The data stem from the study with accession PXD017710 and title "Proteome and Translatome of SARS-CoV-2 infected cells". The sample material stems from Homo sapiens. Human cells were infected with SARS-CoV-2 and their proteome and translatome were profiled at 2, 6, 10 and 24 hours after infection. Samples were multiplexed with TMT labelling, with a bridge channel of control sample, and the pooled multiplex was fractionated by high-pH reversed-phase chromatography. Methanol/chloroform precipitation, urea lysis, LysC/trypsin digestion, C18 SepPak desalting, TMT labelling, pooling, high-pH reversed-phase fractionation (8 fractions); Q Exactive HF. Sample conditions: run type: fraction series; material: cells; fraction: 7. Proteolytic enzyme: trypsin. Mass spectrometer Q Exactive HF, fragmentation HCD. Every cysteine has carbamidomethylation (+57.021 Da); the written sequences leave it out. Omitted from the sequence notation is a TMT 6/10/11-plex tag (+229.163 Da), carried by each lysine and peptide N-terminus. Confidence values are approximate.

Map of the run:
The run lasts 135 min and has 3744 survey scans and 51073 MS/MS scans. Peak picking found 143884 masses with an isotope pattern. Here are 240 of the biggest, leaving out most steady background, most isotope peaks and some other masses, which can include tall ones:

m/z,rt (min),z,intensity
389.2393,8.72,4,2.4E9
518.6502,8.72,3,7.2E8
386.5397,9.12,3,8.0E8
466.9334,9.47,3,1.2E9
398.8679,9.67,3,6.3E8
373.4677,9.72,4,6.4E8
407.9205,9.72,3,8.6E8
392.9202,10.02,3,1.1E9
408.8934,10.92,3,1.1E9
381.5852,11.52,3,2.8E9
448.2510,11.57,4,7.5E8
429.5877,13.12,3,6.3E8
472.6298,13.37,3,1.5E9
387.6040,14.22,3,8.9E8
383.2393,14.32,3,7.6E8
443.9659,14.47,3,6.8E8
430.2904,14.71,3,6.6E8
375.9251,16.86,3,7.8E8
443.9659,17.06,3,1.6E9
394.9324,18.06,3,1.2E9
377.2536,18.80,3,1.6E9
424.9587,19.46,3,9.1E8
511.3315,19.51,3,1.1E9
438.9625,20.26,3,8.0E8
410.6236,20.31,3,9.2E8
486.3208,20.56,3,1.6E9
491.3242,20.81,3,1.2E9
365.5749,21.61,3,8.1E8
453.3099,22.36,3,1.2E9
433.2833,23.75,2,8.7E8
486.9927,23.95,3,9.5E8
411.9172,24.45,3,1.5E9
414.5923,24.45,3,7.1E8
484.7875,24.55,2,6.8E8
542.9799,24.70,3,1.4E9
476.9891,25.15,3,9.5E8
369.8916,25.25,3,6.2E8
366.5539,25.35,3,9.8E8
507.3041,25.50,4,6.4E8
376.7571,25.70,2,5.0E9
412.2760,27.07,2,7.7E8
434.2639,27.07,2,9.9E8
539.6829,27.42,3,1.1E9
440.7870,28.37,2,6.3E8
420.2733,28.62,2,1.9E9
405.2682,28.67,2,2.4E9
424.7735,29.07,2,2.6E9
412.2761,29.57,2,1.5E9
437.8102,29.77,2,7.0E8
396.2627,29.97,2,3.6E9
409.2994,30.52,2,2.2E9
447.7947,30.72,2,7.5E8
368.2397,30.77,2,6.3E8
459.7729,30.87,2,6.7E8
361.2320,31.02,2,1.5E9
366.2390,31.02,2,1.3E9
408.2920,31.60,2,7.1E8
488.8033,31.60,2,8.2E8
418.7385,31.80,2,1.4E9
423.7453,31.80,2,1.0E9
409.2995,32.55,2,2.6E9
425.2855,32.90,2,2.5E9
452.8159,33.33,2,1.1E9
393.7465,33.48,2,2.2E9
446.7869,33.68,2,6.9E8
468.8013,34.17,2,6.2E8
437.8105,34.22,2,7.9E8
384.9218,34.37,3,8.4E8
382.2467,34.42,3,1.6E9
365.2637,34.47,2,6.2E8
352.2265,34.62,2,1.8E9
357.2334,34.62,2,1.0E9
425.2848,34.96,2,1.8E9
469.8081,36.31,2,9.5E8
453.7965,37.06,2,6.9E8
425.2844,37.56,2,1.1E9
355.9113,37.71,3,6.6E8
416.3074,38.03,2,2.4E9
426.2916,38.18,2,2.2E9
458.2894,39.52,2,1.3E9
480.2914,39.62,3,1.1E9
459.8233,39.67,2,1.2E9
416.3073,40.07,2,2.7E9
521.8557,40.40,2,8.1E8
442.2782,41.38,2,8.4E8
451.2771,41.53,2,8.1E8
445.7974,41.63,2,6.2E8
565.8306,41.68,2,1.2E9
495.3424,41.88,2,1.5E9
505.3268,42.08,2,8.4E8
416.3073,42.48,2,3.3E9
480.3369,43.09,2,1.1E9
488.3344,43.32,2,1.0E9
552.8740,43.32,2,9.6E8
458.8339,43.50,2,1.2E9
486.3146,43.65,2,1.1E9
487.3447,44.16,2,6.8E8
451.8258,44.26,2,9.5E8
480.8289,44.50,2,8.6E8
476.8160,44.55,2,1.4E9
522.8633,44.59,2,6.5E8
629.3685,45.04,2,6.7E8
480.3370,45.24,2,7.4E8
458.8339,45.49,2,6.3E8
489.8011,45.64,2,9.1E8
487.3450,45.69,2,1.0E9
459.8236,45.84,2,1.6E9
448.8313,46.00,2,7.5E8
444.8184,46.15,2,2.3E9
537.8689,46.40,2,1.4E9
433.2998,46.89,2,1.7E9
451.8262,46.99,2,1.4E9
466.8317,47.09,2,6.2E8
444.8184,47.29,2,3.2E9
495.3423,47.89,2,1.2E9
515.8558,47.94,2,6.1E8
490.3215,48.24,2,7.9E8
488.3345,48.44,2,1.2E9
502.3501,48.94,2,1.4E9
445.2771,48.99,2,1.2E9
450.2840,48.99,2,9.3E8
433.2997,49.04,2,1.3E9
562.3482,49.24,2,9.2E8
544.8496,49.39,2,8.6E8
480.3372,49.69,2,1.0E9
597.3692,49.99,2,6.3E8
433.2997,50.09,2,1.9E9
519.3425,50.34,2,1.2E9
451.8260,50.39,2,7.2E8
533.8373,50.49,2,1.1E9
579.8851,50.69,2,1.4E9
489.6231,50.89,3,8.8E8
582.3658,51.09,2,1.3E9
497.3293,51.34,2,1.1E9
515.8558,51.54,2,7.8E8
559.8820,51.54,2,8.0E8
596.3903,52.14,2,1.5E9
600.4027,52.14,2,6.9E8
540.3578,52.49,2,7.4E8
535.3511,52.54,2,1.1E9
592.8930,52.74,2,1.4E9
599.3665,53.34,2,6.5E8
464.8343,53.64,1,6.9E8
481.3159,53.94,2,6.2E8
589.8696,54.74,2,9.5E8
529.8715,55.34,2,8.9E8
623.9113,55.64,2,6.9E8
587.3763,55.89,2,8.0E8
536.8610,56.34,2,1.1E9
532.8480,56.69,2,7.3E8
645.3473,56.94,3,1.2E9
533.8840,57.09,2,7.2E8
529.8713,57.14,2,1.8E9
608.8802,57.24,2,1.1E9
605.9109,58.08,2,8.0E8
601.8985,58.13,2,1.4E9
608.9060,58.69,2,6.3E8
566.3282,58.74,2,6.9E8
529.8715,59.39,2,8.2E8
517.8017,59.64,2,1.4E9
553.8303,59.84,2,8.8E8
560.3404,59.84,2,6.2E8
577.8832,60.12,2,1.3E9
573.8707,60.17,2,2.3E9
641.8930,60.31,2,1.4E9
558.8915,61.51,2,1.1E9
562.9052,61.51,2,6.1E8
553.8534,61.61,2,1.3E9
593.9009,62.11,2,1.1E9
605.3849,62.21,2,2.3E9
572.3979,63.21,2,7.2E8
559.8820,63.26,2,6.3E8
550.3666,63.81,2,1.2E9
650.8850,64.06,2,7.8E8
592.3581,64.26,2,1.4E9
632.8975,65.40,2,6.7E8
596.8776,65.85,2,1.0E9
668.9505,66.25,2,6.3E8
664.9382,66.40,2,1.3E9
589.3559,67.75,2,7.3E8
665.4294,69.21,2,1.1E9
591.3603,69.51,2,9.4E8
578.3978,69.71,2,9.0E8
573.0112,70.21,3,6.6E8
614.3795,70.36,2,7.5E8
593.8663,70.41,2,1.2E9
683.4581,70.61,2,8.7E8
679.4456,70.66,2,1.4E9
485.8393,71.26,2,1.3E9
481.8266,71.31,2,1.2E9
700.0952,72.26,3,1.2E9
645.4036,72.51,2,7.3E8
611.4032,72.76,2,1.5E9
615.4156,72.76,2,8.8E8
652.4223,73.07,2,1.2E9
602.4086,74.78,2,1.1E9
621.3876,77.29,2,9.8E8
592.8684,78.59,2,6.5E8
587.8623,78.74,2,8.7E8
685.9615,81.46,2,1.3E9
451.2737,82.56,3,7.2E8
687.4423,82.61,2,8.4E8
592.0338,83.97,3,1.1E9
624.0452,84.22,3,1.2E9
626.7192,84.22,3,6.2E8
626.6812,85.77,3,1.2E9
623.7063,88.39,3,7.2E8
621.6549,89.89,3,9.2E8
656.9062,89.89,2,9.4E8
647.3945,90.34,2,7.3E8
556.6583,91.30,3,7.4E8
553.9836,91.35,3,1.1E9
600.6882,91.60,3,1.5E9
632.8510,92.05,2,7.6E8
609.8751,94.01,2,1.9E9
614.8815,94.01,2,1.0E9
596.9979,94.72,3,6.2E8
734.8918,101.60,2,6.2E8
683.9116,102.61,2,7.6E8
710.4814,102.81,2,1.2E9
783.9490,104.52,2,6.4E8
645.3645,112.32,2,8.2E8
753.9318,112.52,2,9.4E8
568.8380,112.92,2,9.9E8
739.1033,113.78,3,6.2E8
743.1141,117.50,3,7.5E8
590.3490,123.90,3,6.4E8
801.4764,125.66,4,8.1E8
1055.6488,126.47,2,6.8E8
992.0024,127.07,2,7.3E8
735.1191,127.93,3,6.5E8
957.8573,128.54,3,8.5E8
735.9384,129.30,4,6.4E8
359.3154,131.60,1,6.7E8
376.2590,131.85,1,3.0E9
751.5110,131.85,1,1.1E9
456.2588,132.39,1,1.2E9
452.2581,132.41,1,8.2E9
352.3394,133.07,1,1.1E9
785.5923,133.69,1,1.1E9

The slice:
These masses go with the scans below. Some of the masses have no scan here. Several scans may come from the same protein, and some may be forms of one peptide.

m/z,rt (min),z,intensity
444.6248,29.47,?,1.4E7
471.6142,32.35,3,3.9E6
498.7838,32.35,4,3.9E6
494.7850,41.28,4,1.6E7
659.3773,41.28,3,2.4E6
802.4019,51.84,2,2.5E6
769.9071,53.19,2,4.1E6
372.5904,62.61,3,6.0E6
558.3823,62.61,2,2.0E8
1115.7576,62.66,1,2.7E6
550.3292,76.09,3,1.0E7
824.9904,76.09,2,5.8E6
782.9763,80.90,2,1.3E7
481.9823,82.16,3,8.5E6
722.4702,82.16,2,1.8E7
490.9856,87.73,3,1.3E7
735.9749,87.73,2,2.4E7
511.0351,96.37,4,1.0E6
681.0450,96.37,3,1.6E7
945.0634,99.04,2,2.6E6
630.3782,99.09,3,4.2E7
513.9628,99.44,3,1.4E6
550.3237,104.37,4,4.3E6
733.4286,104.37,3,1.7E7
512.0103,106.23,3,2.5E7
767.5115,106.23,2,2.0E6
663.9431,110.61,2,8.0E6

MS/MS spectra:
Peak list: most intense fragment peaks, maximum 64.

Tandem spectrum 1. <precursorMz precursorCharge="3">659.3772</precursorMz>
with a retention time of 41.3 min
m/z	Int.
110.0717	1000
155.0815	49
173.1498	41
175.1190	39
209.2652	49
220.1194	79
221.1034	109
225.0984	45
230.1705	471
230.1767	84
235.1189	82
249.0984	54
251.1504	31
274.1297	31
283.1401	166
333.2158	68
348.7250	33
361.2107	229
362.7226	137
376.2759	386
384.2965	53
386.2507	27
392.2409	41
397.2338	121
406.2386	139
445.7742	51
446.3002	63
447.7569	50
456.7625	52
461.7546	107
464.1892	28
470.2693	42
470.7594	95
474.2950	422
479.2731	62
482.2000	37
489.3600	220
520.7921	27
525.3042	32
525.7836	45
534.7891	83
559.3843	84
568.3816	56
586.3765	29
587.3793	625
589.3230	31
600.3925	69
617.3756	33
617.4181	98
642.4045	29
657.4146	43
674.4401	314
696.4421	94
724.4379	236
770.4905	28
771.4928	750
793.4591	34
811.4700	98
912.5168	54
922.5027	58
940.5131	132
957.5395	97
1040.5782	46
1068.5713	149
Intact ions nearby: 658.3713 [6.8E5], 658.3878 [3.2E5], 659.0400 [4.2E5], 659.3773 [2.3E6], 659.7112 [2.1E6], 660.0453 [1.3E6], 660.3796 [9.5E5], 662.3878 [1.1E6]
Assignments:
imm. H	110.0717
internal PG	155.0815
internal HS	225.0984
intact tag	230.1705
internal HP	235.1189
internal LH	251.1504
internal PGQ	283.1401
a1	333.2158
b1	361.2107
b4++	362.7226
y1	376.2759
y5++	386.2507
b5-H2O++	397.2338
b5++	406.2386
a2	446.3002
b6-H2O++	461.7546
b6++	470.7594
b2	474.2950
internal HSEQ	482.2000
y2	489.3600
b7-H2O++	525.7836
b7++	534.7891
a3	559.3843
b3	587.3793
y3-NH3	600.3925
y3	617.4181
y4-NH3	657.4146
y4	674.4401
a4	696.4421
b4	724.4379
y5	771.4928
b5-H2O	793.4591
b5	811.4700
a6	912.5168
b6-H2O	922.5027
b6	940.5131
a7	1040.5782
b7	1068.5713
Leading candidate: MLLHSEQHPGQLK
ID confidence: 0.99

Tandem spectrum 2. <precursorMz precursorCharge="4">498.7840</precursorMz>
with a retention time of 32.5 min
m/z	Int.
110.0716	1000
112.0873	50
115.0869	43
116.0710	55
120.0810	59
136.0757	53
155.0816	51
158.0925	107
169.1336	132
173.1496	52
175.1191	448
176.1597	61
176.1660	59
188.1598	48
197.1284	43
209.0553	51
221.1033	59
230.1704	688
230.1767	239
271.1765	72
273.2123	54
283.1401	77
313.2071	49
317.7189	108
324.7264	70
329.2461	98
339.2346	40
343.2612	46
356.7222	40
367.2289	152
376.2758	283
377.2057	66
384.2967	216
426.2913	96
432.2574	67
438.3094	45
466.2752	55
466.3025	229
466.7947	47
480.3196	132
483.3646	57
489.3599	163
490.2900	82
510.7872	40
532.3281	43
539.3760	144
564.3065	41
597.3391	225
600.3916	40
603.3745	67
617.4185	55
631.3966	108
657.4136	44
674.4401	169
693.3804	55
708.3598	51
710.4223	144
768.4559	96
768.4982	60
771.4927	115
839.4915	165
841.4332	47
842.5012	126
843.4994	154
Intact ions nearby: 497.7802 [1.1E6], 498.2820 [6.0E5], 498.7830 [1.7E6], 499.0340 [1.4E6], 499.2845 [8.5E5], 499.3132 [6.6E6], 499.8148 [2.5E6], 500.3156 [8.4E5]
Relative to scan 1, the neutral mass is about 16.00 Da heavier. Recurring here: scan 1's y1, y2, y3, y4 and y5. Shifted by that mass: that scan's b1 to 377.2057, b2 to 490.2900, b3 to 603.3745.
Assignments:
imm. H	110.0716
intact tag	230.1704
internal PGQ	283.1401
y1	376.2758
b1	377.2057
b2-CH4SO	426.2913
y2	489.3599
b2	490.2900
b3-CH4SO	539.3760
y3-NH3	600.3916
b3	603.3745
y3	617.4185
y4-NH3	657.4136
y4	674.4401
y5	771.4927
Leading candidate: M(+15.99)LLHSEQHPGQLK
ID confidence: 0.99

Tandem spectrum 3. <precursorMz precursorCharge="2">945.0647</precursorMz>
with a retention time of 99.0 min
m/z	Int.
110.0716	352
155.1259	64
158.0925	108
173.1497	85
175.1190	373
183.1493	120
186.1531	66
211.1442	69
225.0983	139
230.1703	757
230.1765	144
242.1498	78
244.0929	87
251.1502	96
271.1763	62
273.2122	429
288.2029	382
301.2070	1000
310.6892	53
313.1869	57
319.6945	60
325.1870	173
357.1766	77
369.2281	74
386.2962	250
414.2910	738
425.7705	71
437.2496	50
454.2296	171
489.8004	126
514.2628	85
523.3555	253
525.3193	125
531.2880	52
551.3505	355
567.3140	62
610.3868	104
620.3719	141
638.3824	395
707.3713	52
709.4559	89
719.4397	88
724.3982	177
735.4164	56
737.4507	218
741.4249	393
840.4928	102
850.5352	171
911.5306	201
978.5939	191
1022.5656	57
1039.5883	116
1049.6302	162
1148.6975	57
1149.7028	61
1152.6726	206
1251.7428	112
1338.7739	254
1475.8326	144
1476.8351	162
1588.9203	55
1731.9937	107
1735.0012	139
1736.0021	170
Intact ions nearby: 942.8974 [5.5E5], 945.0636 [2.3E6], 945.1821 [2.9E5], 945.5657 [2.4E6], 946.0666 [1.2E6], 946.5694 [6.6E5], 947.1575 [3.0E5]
Assignments:
imm. H	110.0716
y1-NH3	158.0925
y1	175.1190
internal PL-CO	183.1493
internal PL	211.1442
internal HS	225.0983
intact tag	230.1703
internal LQ	242.1498
internal NE	244.0929
internal LH	251.1502
y2-NH3	271.1763
a1	273.2122
y2	288.2029
b1	301.2070
internal LQA	313.1869
internal PLN	325.1870
internal LNE	357.1766
a2	386.2962
b2	414.2910
internal LHSV	437.2496
internal PLNE	454.2296
b7++	489.8004
y4-NH3	514.2628
a3	523.3555
b8++	525.3193
y4	531.2880
b3	551.3505
internal PLNEL	567.3140
a4	610.3868
b4-H2O	620.3719
b4	638.3824
a5	709.4559
b5-H2O	719.4397
y6-NH3	724.3982
b5	737.4507
y6	741.4249
y7	840.4928
b6	850.5352
y8	911.5306
b7	978.5939
y9-NH3	1022.5656
y9	1039.5883
b8	1049.6302
b9	1148.6975
b9 isotope	1149.7028
y10	1152.6726
y11	1251.7428
y12	1338.7739
y13	1475.8326
y13 isotope	1476.8351
y14	1588.9203
Leading candidate: ALHSVLQAVPLNELR
ID confidence: 0.99

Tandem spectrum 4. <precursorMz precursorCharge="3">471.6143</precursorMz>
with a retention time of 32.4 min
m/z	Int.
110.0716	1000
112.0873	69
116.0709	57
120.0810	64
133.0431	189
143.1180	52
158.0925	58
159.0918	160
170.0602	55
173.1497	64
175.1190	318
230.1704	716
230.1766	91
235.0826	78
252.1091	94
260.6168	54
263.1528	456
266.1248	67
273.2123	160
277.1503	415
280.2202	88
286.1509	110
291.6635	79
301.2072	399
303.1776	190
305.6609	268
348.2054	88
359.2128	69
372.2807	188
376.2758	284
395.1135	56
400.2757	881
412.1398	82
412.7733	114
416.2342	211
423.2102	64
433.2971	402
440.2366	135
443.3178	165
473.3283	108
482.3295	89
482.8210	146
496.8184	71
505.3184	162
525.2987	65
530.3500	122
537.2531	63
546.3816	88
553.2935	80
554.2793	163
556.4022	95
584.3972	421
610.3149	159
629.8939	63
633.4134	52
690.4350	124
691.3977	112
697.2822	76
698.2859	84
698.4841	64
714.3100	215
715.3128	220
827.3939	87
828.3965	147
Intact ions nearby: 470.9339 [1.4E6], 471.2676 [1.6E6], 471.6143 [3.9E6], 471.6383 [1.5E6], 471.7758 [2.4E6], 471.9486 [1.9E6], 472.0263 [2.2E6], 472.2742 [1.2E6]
Assignments:
imm. H	110.0716
intact tag	230.1704
internal GHG	252.1091
b3++	277.1503
b4++	305.6609
b1	359.2128
y1	376.2758
b2	416.2342
y2	433.2971
a3	525.2987
y3	546.3816
b3	553.2935
b4	610.3149
y4	633.4134
y5	690.4350
Leading candidate: EGHGLGSLGK
ID confidence: 0.99
Likely interfering peptide: AVAILCNHQR (3+, m/z 470.93): y1 175.1190, y2 303.1776, b2 400.2757, y3 440.2366, y4 554.2793, b4 584.3972, y5 714.3100, y6 827.3939

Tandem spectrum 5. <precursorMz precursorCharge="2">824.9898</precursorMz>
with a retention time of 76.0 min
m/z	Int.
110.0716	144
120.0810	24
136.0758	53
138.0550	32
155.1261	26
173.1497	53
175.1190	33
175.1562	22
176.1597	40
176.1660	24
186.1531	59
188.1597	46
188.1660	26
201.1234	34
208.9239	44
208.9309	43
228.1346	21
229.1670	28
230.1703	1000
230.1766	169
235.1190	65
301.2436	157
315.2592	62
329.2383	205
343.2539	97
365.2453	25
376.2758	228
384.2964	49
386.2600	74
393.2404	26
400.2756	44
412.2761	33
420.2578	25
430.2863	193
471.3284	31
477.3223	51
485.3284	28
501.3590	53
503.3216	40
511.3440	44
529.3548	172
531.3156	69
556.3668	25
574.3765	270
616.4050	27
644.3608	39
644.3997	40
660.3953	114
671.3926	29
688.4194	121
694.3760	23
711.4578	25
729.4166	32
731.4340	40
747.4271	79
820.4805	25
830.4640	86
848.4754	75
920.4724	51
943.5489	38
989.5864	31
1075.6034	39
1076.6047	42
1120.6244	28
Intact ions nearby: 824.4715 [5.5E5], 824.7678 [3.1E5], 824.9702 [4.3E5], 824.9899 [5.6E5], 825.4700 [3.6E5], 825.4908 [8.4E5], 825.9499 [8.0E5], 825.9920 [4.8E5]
Assignments:
internal TV	201.1234
internal IN	228.1346
intact tag	230.1703
a1	301.2436
b1	329.2383
y1	376.2758
b2-H2O	412.2761
b2	430.2863
y2	477.3223
a3	501.3590
b3-H2O	511.3440
b3	529.3548
y3-H2O	556.3668
y3	574.3765
b4	660.3953
y4-NH3	671.3926
y4	688.4194
b5-H2O	729.4166
b5	747.4271
a6	820.4805
b6-H2O	830.4640
b6	848.4754
b7-H2O	943.5489
y7	989.5864
b8	1075.6034
b8 isotope	1076.6047
y8	1120.6244
Leading candidate: VTVMSTINPTK
ID confidence: 0.99

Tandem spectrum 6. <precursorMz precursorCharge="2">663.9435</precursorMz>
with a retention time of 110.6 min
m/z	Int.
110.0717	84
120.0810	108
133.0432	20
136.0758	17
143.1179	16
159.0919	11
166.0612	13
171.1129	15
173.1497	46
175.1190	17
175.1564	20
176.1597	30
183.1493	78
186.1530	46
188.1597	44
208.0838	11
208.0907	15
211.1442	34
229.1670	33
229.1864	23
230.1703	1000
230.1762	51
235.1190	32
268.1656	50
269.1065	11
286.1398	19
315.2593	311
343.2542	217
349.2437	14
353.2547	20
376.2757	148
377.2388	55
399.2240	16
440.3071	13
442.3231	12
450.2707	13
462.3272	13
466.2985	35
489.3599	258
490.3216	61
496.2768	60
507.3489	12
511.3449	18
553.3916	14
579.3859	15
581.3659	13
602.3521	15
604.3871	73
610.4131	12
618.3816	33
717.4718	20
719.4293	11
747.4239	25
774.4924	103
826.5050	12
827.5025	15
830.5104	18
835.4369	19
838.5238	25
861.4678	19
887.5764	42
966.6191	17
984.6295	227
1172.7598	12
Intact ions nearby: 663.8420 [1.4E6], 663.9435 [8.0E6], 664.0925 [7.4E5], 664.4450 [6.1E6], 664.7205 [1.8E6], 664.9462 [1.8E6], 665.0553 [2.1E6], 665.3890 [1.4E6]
Assignments:
intact tag	230.1703
internal PLG	268.1656
internal GLD	286.1398
a1	315.2593
b1	343.2542
y1	376.2757
internal LGLD	399.2240
b2	440.3071
y2	489.3599
internal PLGLD	496.2768
b3	553.3916
y3	604.3871
b4	610.4131
y4	717.4718
y5	774.4924
b6	838.5238
y6	887.5764
y7-H2O	966.6191
y7	984.6295
Leading candidate: IPLGLDLK
ID confidence: 0.99

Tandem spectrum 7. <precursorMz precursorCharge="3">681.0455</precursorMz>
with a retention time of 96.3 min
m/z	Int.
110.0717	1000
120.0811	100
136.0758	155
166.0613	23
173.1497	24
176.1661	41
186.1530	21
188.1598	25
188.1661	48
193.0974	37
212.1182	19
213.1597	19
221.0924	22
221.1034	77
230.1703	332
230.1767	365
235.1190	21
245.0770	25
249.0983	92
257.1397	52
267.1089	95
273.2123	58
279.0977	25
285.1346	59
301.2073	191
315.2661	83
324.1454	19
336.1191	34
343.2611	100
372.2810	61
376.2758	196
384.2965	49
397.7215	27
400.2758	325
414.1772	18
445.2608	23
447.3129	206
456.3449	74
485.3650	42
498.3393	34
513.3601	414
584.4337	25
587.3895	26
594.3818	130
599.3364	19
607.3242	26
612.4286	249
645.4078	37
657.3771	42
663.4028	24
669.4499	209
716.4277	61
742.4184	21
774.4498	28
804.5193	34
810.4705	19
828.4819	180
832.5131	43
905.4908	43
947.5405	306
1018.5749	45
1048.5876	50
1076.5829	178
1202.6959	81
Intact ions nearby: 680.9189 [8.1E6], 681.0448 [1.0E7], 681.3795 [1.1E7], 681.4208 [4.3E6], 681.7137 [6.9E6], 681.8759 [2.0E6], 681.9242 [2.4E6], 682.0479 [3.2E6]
Assignments:
imm. H	110.0717
imm. F	120.0811
imm. Y	136.0758
internal GY-CO	193.0974
internal VL	213.1597
internal GY	221.0924
intact tag	230.1703
internal DE	245.0770
internal EH-H2O	249.0983
internal HF-CO	257.1397
internal EH	267.1089
a1	273.2123
internal YD	279.0977
internal HF	285.1346
b1	301.2073
internal GYD	336.1191
a2	372.2810
y1	376.2758
b2	400.2758
internal EHF	414.1772
y2	447.3129
a3	485.3650
b3	513.3601
a4	584.4337
y3	594.3818
b9++	607.3242
b4	612.4286
y4-H2O	663.4028
b5	669.4499
a6	804.5193
y5-H2O	810.4705
y5	828.4819
b6	832.5131
b7	947.5405
a8	1048.5876
b8	1076.5829
Leading candidate: AVLVGYDEHFSFAK
ID confidence: 0.99

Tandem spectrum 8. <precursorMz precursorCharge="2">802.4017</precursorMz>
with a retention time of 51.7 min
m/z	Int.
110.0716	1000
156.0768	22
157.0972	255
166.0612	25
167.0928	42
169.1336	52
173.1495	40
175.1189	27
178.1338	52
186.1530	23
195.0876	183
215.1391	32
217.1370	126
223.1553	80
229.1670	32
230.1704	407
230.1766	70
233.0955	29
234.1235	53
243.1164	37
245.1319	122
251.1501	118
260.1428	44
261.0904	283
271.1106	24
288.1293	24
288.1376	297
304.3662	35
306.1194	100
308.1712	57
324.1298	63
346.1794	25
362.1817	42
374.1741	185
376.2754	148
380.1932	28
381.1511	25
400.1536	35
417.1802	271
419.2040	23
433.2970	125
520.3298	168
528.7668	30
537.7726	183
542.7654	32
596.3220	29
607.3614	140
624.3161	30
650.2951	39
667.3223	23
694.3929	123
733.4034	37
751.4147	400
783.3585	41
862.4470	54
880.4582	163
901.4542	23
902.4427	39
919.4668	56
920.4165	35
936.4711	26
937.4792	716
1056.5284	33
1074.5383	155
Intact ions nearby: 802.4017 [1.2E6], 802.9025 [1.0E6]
Assignments: none made
Leading candidate: no reliable match

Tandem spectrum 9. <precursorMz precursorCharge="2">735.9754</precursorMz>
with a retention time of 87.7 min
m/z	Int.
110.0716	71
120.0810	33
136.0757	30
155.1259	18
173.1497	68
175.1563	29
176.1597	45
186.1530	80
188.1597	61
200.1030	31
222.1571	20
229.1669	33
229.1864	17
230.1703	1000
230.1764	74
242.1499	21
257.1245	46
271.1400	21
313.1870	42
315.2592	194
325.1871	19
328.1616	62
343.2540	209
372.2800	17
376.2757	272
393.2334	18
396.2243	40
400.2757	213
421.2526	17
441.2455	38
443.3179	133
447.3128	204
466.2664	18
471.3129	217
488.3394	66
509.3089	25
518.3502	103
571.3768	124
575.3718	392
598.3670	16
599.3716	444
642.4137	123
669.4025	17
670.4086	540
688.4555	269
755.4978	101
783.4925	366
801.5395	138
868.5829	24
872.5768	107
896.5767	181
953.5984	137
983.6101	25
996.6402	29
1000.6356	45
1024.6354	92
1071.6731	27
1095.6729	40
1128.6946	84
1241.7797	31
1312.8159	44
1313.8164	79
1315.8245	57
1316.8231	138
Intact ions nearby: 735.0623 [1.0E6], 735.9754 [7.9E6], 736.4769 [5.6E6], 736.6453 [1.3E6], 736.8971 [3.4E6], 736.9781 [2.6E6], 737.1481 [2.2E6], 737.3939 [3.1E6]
Assignments:
internal AQ	200.1030
intact tag	230.1703
internal LGA	242.1499
internal GAQ	257.1245
internal AQA	271.1400
internal QAL	313.1870
a1	315.2592
internal GAQA	328.1616
b1	343.2540
a2	372.2800
y1	376.2757
b2	400.2757
a3	443.3179
y2	447.3128
b3	471.3129
y3	518.3502
a4	571.3768
y4	575.3718
b4	599.3716
a5	642.4137
b5	670.4086
y5	688.4555
a6	755.4978
b6	783.4925
y6	801.5395
a7	868.5829
y7	872.5768
b7	896.5767
b8	953.5984
y8-NH3	983.6101
a9	996.6402
y8	1000.6356
b9	1024.6354
y9	1071.6731
b10	1095.6729
y10	1128.6946
Leading candidate: LGAQALLGAAK
ID confidence: 0.99

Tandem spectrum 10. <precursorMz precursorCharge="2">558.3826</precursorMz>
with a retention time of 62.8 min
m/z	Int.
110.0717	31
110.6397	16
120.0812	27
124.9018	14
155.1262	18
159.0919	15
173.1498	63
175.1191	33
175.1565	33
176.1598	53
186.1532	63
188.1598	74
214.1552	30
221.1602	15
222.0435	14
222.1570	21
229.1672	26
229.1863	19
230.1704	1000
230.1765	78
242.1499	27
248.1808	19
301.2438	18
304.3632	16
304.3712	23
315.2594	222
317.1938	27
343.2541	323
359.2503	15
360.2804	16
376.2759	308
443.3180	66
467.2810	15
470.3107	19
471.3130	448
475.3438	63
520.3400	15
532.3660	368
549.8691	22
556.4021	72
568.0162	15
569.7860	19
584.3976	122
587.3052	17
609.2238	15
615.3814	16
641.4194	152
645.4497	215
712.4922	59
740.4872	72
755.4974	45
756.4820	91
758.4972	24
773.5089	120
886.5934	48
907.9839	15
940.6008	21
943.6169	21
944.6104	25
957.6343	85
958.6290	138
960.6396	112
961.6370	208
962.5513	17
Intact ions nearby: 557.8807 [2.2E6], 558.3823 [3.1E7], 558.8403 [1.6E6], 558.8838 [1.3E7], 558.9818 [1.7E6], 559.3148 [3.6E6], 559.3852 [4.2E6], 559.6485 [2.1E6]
Assignments:
intact tag	230.1704
internal GAL	242.1499
a1	315.2594
b1	343.2541
y1-NH3	359.2503
y1	376.2759
a3	443.3180
b3	471.3130
y2	475.3438
y3	532.3660
prec-NH3++	549.8691
a4	556.4021
b4	584.3976
b5	641.4194
y4	645.4497
a6	712.4922
b6	740.4872
y6-NH3	756.4820
y6	773.5089
Leading candidate: IGALGVK
ID confidence: 0.98

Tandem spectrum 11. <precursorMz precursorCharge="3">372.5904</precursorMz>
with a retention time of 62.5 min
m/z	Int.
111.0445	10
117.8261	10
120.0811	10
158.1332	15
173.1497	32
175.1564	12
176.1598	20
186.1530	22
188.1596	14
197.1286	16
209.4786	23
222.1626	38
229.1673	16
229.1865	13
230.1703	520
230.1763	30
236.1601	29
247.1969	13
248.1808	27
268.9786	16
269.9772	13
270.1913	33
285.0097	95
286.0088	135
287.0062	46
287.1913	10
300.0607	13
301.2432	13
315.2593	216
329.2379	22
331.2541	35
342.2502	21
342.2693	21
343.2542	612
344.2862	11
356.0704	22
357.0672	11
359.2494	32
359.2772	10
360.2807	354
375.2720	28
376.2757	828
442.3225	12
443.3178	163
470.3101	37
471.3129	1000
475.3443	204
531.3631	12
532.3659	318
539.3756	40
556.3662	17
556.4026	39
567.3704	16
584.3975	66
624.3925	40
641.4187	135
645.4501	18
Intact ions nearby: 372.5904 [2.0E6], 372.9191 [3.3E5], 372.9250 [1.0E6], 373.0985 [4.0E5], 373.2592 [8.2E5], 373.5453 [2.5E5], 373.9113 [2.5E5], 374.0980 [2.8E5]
The same neutral mass as scan 10, at another charge and at about the same time. Recurring here: that scan's b1, b3, b4, b5, y1, y2, y3 and y4.
Assignments:
intact tag	230.1703
a1	315.2593
b1	343.2542
y1-NH3	359.2494
y1	376.2757
a3	443.3178
b3	471.3129
y2	475.3443
y3	532.3659
a4	556.4026
b4	584.3975
b5	641.4187
y4	645.4501
Leading candidate: IGALGVK
ID confidence: 0.99

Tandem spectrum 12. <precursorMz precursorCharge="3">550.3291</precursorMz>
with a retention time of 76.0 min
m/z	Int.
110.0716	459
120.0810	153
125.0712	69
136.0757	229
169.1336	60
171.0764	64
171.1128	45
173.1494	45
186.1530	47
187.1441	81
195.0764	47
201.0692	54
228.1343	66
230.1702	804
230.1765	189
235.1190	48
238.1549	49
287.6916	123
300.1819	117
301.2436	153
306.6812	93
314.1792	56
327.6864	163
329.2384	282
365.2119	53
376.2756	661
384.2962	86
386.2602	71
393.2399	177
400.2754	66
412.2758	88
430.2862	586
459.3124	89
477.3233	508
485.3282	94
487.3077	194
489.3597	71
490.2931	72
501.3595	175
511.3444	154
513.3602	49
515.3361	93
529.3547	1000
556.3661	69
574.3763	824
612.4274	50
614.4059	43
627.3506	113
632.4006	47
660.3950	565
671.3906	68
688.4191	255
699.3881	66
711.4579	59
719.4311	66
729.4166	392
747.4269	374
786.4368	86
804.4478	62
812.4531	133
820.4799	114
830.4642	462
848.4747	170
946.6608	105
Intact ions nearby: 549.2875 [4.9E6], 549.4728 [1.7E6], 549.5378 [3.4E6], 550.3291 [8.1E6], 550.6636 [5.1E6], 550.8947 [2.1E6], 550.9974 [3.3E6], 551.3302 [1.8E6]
The same neutral mass as scan 5, in a different charge state and at about the same time. The peaks in common include that scan's b3, b4, b5, b6, y1, y2, y3 and y4.
Assignments:
internal IN	228.1343
intact tag	230.1702
y3++	287.6916
a1	301.2436
b1	329.2384
y1	376.2756
b2-H2O	412.2758
b2	430.2862
y2-H2O	459.3124
y2	477.3233
a3	501.3595
b3-H2O	511.3444
b3	529.3547
y3-H2O	556.3661
y3	574.3763
a4	632.4006
b4	660.3950
y4-NH3	671.3906
y4	688.4191
a5	719.4311
b5-H2O	729.4166
b5	747.4269
a6	820.4799
b6-H2O	830.4642
b6	848.4747
Leading candidate: VTVMSTINPTK
ID confidence: 0.99

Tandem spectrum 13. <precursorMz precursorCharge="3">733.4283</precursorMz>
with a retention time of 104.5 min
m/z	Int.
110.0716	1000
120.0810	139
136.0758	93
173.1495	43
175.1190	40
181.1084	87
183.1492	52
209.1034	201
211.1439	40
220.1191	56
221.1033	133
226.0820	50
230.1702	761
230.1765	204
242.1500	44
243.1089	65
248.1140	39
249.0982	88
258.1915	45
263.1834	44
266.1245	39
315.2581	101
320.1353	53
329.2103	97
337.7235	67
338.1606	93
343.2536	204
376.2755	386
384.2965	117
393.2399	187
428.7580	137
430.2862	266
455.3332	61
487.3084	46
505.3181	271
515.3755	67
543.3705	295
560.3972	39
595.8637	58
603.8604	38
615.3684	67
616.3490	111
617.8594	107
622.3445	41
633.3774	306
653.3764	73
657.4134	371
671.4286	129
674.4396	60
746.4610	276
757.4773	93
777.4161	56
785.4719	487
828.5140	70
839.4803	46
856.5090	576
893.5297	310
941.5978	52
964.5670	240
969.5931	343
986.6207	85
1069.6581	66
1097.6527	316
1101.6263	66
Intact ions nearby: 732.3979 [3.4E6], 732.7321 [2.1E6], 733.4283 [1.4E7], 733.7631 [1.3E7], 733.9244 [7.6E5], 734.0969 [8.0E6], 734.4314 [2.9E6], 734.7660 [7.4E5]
Assignments:
imm. H	110.0716
imm. F	120.0810
internal HA-CO	181.1084
internal HA	209.1034
intact tag	230.1702
internal LQ	242.1500
internal NQ	243.1089
internal QH	266.1245
a1	315.2581
b1	343.2536
y1	376.2755
b2	430.2862
y2-H2O	487.3084
y2	505.3181
a3	515.3755
b3	543.3705
y3-H2O	615.3684
y3-NH3	616.3490
b9++	617.8594
y3	633.3774
b10++	653.3764
b4	657.4134
y4	746.4610
a5	757.4773
b5	785.4719
a6	828.5140
b6-NH3	839.4803
b6	856.5090
y5	893.5297
a7	941.5978
y6	964.5670
b7	969.5931
a8	1069.6581
b8	1097.6527
y7	1101.6263
Leading candidate: ISINQALQHAFIQEK
ID confidence: 0.99

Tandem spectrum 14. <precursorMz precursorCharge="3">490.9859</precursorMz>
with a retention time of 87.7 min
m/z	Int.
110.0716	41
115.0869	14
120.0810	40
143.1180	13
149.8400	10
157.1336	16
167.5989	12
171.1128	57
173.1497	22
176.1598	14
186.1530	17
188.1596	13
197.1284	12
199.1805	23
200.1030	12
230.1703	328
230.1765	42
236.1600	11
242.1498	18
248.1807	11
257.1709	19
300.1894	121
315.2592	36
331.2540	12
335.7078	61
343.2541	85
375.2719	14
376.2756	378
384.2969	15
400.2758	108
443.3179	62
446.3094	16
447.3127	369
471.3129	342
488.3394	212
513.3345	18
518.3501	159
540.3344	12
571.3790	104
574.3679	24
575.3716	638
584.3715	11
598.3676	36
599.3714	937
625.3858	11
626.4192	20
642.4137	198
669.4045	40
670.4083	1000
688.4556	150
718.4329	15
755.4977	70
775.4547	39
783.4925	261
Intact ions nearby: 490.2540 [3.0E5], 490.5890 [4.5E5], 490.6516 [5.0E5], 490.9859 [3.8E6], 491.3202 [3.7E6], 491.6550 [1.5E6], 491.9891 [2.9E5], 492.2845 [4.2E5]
Same neutral mass as scan 9, at another charge and at about the same time. Shared peaks include scan 9's b4, b5, b6, y1, y2, y3, y4 and y5.
Assignments:
internal LG-CO	143.1180
internal LG	171.1128
internal AQ	200.1030
intact tag	230.1703
internal LGA	242.1498
a1	315.2592
b1	343.2541
y1	376.2756
b2	400.2758
a3	443.3179
y2	447.3127
b3	471.3129
y3	518.3501
a4	571.3790
y4	575.3716
b4	599.3714
a5	642.4137
b5	670.4083
y5	688.4556
a6	755.4977
b6	783.4925
Leading candidate: LGAQALLGAAK
ID confidence: 0.99

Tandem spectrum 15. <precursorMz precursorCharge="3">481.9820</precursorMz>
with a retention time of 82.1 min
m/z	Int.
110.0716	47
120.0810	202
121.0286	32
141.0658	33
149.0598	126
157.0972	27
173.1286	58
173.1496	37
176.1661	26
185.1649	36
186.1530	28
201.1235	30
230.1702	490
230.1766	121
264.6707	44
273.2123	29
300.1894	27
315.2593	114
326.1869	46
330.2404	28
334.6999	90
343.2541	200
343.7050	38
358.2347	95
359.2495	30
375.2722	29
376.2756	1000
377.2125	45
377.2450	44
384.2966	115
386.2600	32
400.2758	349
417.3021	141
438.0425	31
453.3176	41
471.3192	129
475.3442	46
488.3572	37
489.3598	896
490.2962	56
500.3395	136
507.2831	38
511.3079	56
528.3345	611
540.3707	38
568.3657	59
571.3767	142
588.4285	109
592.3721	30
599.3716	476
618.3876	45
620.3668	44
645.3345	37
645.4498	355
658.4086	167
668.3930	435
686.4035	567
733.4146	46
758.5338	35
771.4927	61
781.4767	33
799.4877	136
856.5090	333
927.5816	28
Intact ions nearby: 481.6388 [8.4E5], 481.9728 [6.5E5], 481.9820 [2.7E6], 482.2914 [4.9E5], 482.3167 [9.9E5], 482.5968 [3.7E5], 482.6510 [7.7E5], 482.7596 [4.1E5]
Assignments:
internal GV	157.0972
internal SL-CO	173.1286
internal SL	201.1235
intact tag	230.1702
a1	315.2593
b1	343.2541
y1-NH3	359.2495
y1	376.2756
b2	400.2758
y2	489.3598
a3	500.3395
b3-NH3	511.3079
b3	528.3345
a4	571.3767
y3	588.4285
b4	599.3716
y4	645.4498
a5	658.4086
b5-H2O	668.3930
b5	686.4035
y5	758.5338
a6	771.4927
b6-H2O	781.4767
b6	799.4877
b7	856.5090
Leading candidate: LGQASLGVIK
ID confidence: 0.99

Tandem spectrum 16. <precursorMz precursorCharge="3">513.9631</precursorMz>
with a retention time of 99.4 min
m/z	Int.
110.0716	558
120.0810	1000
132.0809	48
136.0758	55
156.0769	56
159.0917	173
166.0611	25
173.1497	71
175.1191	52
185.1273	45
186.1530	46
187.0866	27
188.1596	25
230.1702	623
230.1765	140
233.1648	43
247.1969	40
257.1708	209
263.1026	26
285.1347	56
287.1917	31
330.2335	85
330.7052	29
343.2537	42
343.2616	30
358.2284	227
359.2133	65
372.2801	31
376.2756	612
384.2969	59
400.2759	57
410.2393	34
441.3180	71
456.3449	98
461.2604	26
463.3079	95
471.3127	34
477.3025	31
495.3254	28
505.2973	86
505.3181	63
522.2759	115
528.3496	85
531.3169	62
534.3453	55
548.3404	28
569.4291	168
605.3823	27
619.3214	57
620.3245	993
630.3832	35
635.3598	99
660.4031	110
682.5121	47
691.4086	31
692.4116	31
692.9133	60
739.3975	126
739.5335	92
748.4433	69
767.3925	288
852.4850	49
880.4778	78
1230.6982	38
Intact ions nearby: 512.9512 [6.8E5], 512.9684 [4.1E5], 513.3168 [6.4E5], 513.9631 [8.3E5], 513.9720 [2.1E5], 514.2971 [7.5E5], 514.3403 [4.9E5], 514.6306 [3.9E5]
Assignments:
imm. H	110.0716
imm. F	120.0810
intact tag	230.1702
y2++	257.1708
internal FD	263.1026
internal FH	285.1347
a1	330.2335
y3++	330.7052
b1	358.2284
y1	376.2756
a2	477.3025
y2-H2O	495.3254
b2	505.2973
b3	620.3245
y3	660.4031
a4	739.3975
b4	767.3925
a5	852.4850
b5	880.4778
Leading candidate: QFDFLFHK
ID confidence: 0.99

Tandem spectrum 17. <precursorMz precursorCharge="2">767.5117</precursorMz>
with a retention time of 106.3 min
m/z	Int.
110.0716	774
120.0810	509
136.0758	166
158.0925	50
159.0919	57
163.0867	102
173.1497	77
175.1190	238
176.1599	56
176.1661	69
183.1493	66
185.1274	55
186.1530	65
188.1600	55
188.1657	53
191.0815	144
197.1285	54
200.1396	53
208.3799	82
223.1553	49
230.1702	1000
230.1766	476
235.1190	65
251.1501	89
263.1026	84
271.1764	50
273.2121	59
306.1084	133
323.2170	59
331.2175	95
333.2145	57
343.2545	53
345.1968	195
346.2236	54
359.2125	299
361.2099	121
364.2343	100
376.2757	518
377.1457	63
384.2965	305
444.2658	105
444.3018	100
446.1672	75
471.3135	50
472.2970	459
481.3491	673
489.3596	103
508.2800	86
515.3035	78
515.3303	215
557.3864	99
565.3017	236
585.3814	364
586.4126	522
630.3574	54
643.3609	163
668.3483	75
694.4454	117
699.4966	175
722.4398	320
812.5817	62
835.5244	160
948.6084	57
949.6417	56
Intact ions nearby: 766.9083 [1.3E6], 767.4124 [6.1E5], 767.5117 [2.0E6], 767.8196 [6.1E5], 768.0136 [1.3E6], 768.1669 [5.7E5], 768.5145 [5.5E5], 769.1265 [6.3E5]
Assignments:
imm. H	110.0716
intact tag	230.1702
a1	331.2175
b1	359.2125
internal LIH	364.2343
y1	376.2757
a2	444.3018
b2	472.2970
y2	489.3596
a3	557.3864
b3	585.3814
y3	586.4126
a4	694.4454
y4	699.4966
b4	722.4398
y5	812.5817
b5	835.5244
b6	948.6084
y6	949.6417
Leading candidate: ELIHLLPIK
ID confidence: 0.99

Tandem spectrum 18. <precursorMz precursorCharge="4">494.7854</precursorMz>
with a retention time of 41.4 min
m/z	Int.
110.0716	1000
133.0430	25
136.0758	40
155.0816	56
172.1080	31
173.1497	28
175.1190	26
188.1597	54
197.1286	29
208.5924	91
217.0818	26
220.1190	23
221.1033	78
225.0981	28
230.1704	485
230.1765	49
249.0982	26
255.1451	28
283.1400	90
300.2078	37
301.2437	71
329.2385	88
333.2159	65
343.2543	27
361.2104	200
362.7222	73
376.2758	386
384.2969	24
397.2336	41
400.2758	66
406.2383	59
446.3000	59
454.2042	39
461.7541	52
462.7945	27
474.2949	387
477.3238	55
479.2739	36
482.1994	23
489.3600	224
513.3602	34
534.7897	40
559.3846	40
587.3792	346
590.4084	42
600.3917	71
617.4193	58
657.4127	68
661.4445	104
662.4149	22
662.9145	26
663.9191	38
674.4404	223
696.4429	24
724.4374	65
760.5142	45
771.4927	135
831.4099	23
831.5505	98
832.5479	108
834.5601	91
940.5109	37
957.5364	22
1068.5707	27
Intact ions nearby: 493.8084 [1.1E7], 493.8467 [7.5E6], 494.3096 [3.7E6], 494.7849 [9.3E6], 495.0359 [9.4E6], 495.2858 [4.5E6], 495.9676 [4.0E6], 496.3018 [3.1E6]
The same neutral mass as scan 1, in a different charge state and at about the same time. Recurring here: that scan's b6, b7, b7++, y1, y2, y3, y4 and y5.
Assignments:
imm. H	110.0716
internal PG	155.0816
internal SE	217.0818
internal HS	225.0981
intact tag	230.1704
internal PGQ	283.1400
a1	333.2159
b1	361.2104
b4++	362.7222
y1	376.2758
b5-H2O++	397.2336
b5++	406.2383
a2	446.3000
b6-H2O++	461.7541
b2	474.2949
internal HSEQ	482.1994
y2	489.3600
b7++	534.7897
a3	559.3846
b3	587.3792
y3-NH3	600.3917
y3	617.4193
y4-NH3	657.4127
y4	674.4404
a4	696.4429
b4	724.4374
y5	771.4927
b6	940.5109
b7	1068.5707
Leading candidate: MLLHSEQHPGQLK
ID confidence: 0.99

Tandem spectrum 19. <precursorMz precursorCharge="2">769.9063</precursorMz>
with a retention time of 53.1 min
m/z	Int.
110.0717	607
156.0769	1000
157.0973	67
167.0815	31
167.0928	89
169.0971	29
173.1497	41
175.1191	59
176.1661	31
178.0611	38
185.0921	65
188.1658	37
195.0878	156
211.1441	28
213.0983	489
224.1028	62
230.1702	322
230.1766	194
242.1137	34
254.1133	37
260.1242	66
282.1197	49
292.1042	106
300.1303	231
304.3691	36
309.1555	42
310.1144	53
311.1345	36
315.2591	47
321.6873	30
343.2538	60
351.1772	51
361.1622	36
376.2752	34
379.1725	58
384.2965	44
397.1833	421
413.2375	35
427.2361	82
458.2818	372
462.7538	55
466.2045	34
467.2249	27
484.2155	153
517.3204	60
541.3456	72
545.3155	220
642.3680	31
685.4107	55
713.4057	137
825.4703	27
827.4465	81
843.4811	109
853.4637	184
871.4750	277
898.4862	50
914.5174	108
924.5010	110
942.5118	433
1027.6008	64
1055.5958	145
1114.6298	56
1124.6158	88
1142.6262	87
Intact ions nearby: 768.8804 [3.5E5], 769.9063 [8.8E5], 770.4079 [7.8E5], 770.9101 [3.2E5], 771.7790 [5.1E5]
Assignments:
imm. H	110.0717
y1	156.0769
internal SP-CO	157.0973
internal SP-H2O	167.0815
internal PA	169.0971
internal SP	185.0921
y2-H2O	195.0878
y2	213.0983
internal PSG-H2O	224.1028
intact tag	230.1702
internal PSG	242.1137
y3-H2O	282.1197
y3	300.1303
a1	315.2591
b1	343.2538
y4-H2O	379.1725
y4	397.1833
b2	458.2818
y5-H2O	466.2045
y5	484.2155
a3	517.3204
b3	545.3155
b4	642.3680
a5	685.4107
b5	713.4057
a7	843.4811
b7-H2O	853.4637
b7	871.4750
a8	914.5174
b8-H2O	924.5010
b8	942.5118
a9	1027.6008
b9	1055.5958
a10	1114.6298
b10-H2O	1124.6158
b10	1142.6262
Leading candidate: LDSPAGTALSPSGH
ID confidence: 0.99

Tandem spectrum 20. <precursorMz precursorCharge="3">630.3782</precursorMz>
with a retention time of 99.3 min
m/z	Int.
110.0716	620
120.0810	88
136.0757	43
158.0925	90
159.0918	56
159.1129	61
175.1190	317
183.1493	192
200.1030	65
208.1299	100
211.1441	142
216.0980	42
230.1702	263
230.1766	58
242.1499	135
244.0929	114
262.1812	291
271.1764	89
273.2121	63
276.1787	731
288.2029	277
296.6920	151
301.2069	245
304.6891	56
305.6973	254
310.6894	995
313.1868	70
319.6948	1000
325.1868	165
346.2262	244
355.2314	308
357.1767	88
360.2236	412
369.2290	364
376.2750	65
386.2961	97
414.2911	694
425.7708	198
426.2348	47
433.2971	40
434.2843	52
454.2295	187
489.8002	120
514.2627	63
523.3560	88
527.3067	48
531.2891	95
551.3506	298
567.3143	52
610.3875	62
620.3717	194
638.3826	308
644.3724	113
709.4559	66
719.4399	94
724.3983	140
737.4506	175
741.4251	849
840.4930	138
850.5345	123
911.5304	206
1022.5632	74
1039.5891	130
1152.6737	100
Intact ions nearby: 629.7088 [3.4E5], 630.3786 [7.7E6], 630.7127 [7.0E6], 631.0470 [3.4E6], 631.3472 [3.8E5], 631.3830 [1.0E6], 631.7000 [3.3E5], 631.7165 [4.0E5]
The same neutral mass as scan 3, in a different charge state and at about the same time. The peaks in common include that scan's y1, y2, y4, y6, y7, y8, y9 and y10.
Assignments:
imm. H	110.0716
y1-NH3	158.0925
y1	175.1190
internal PL-CO	183.1493
internal QA	200.1030
internal PL	211.1441
internal NE-CO	216.0980
intact tag	230.1702
internal LQ	242.1499
internal NE	244.0929
y2-NH3	271.1764
a1	273.2121
b3++	276.1787
y2	288.2029
b1	301.2069
b4-H2O++	310.6894
internal LQA	313.1868
b4++	319.6948
internal PLN	325.1868
internal LNE	357.1767
b5-H2O++	360.2236
b5++	369.2290
a2	386.2961
b2	414.2911
b6++	425.7708
internal PLNE	454.2295
b7++	489.8002
y4-NH3	514.2627
a3	523.3560
y4	531.2891
b3	551.3506
internal PLNEL	567.3143
a4	610.3875
b4-H2O	620.3717
b4	638.3826
y5	644.3724
a5	709.4559
b5-H2O	719.4399
y6-NH3	724.3983
b5	737.4506
y6	741.4251
y7	840.4930
b6	850.5345
y8	911.5304
y9-NH3	1022.5632
y9	1039.5891
y10	1152.6737
Leading candidate: ALHSVLQAVPLNELR
ID confidence: 0.99

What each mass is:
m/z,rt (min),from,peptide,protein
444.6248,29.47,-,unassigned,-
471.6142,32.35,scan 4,EGHGLGSLGK,SUGP2
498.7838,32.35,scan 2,M(+15.99)LLHSEQHPGQLK,PYCR1
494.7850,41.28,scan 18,MLLHSEQHPGQLK,PYCR1
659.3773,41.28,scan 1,MLLHSEQHPGQLK,PYCR1
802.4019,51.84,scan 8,unassigned,-
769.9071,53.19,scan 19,LDSPAGTALSPSGH,PYCR1
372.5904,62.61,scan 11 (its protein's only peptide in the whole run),IGALGVK,KIAA1755 (rests on one peptide)
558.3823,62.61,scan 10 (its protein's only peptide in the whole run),IGALGVK,KIAA1755 (rests on one peptide)
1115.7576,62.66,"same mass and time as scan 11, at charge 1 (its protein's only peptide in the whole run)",IGALGVK,KIAA1755 (rests on one peptide)
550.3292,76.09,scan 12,VTVMSTINPTK,PRP4K
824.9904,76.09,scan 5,VTVMSTINPTK,PRP4K
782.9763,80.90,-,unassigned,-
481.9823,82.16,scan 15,LGQASLGVIK,NOC3L
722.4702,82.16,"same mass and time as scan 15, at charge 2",LGQASLGVIK,NOC3L
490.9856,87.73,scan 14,LGAQALLGAAK,PYCR1 (or a close relative)
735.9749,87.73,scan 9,LGAQALLGAAK,PYCR1 (or a close relative)
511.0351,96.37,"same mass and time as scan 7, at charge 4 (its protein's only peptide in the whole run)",AVLVGYDEHFSFAK,PDXP (rests on one peptide)
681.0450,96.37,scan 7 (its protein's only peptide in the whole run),AVLVGYDEHFSFAK,PDXP (rests on one peptide)
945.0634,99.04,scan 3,ALHSVLQAVPLNELR,PSMD5
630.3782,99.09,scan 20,ALHSVLQAVPLNELR,PSMD5
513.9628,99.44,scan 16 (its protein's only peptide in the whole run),QFDFLFHK,RBM18 (rests on one peptide)
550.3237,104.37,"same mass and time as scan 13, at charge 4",ISINQALQHAFIQEK,PRP4K
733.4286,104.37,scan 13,ISINQALQHAFIQEK,PRP4K
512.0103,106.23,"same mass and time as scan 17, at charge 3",ELIHLLPIK,NOC3L
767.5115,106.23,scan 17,ELIHLLPIK,NOC3L
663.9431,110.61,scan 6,IPLGLDLK,SUGP2

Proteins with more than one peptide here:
- Scans 1, 2, 9, 14, 18 and 19: 3 peptides of Pyrroline-5-carboxylate reductase 1, mitochondrial (PYCR1, P32322). These scans cover residues 205-228 and 292-305 of its 319 residues. 1 of the peptides could also come from a close relative.
- Scans 4 and 6: 2 peptides of SURP and G-patch domain-containing protein 2 (SUGP2, Q8IX01). These scans cover residues 298-305 and 1026-1035 of its 1082 residues.
- Scans 5, 12 and 13: 2 peptides of Serine/threonine-protein kinase PRP4 homolog (PRP4K, Q13523). These scans cover residues 943-953 and 992-1006 of its 1007 residues.
- Scans 15 and 17: 2 peptides of Nucleolar complex protein 3 homolog (NOC3L, Q8WTT2). These scans cover residues 148-156 and 394-403 of its 800 residues.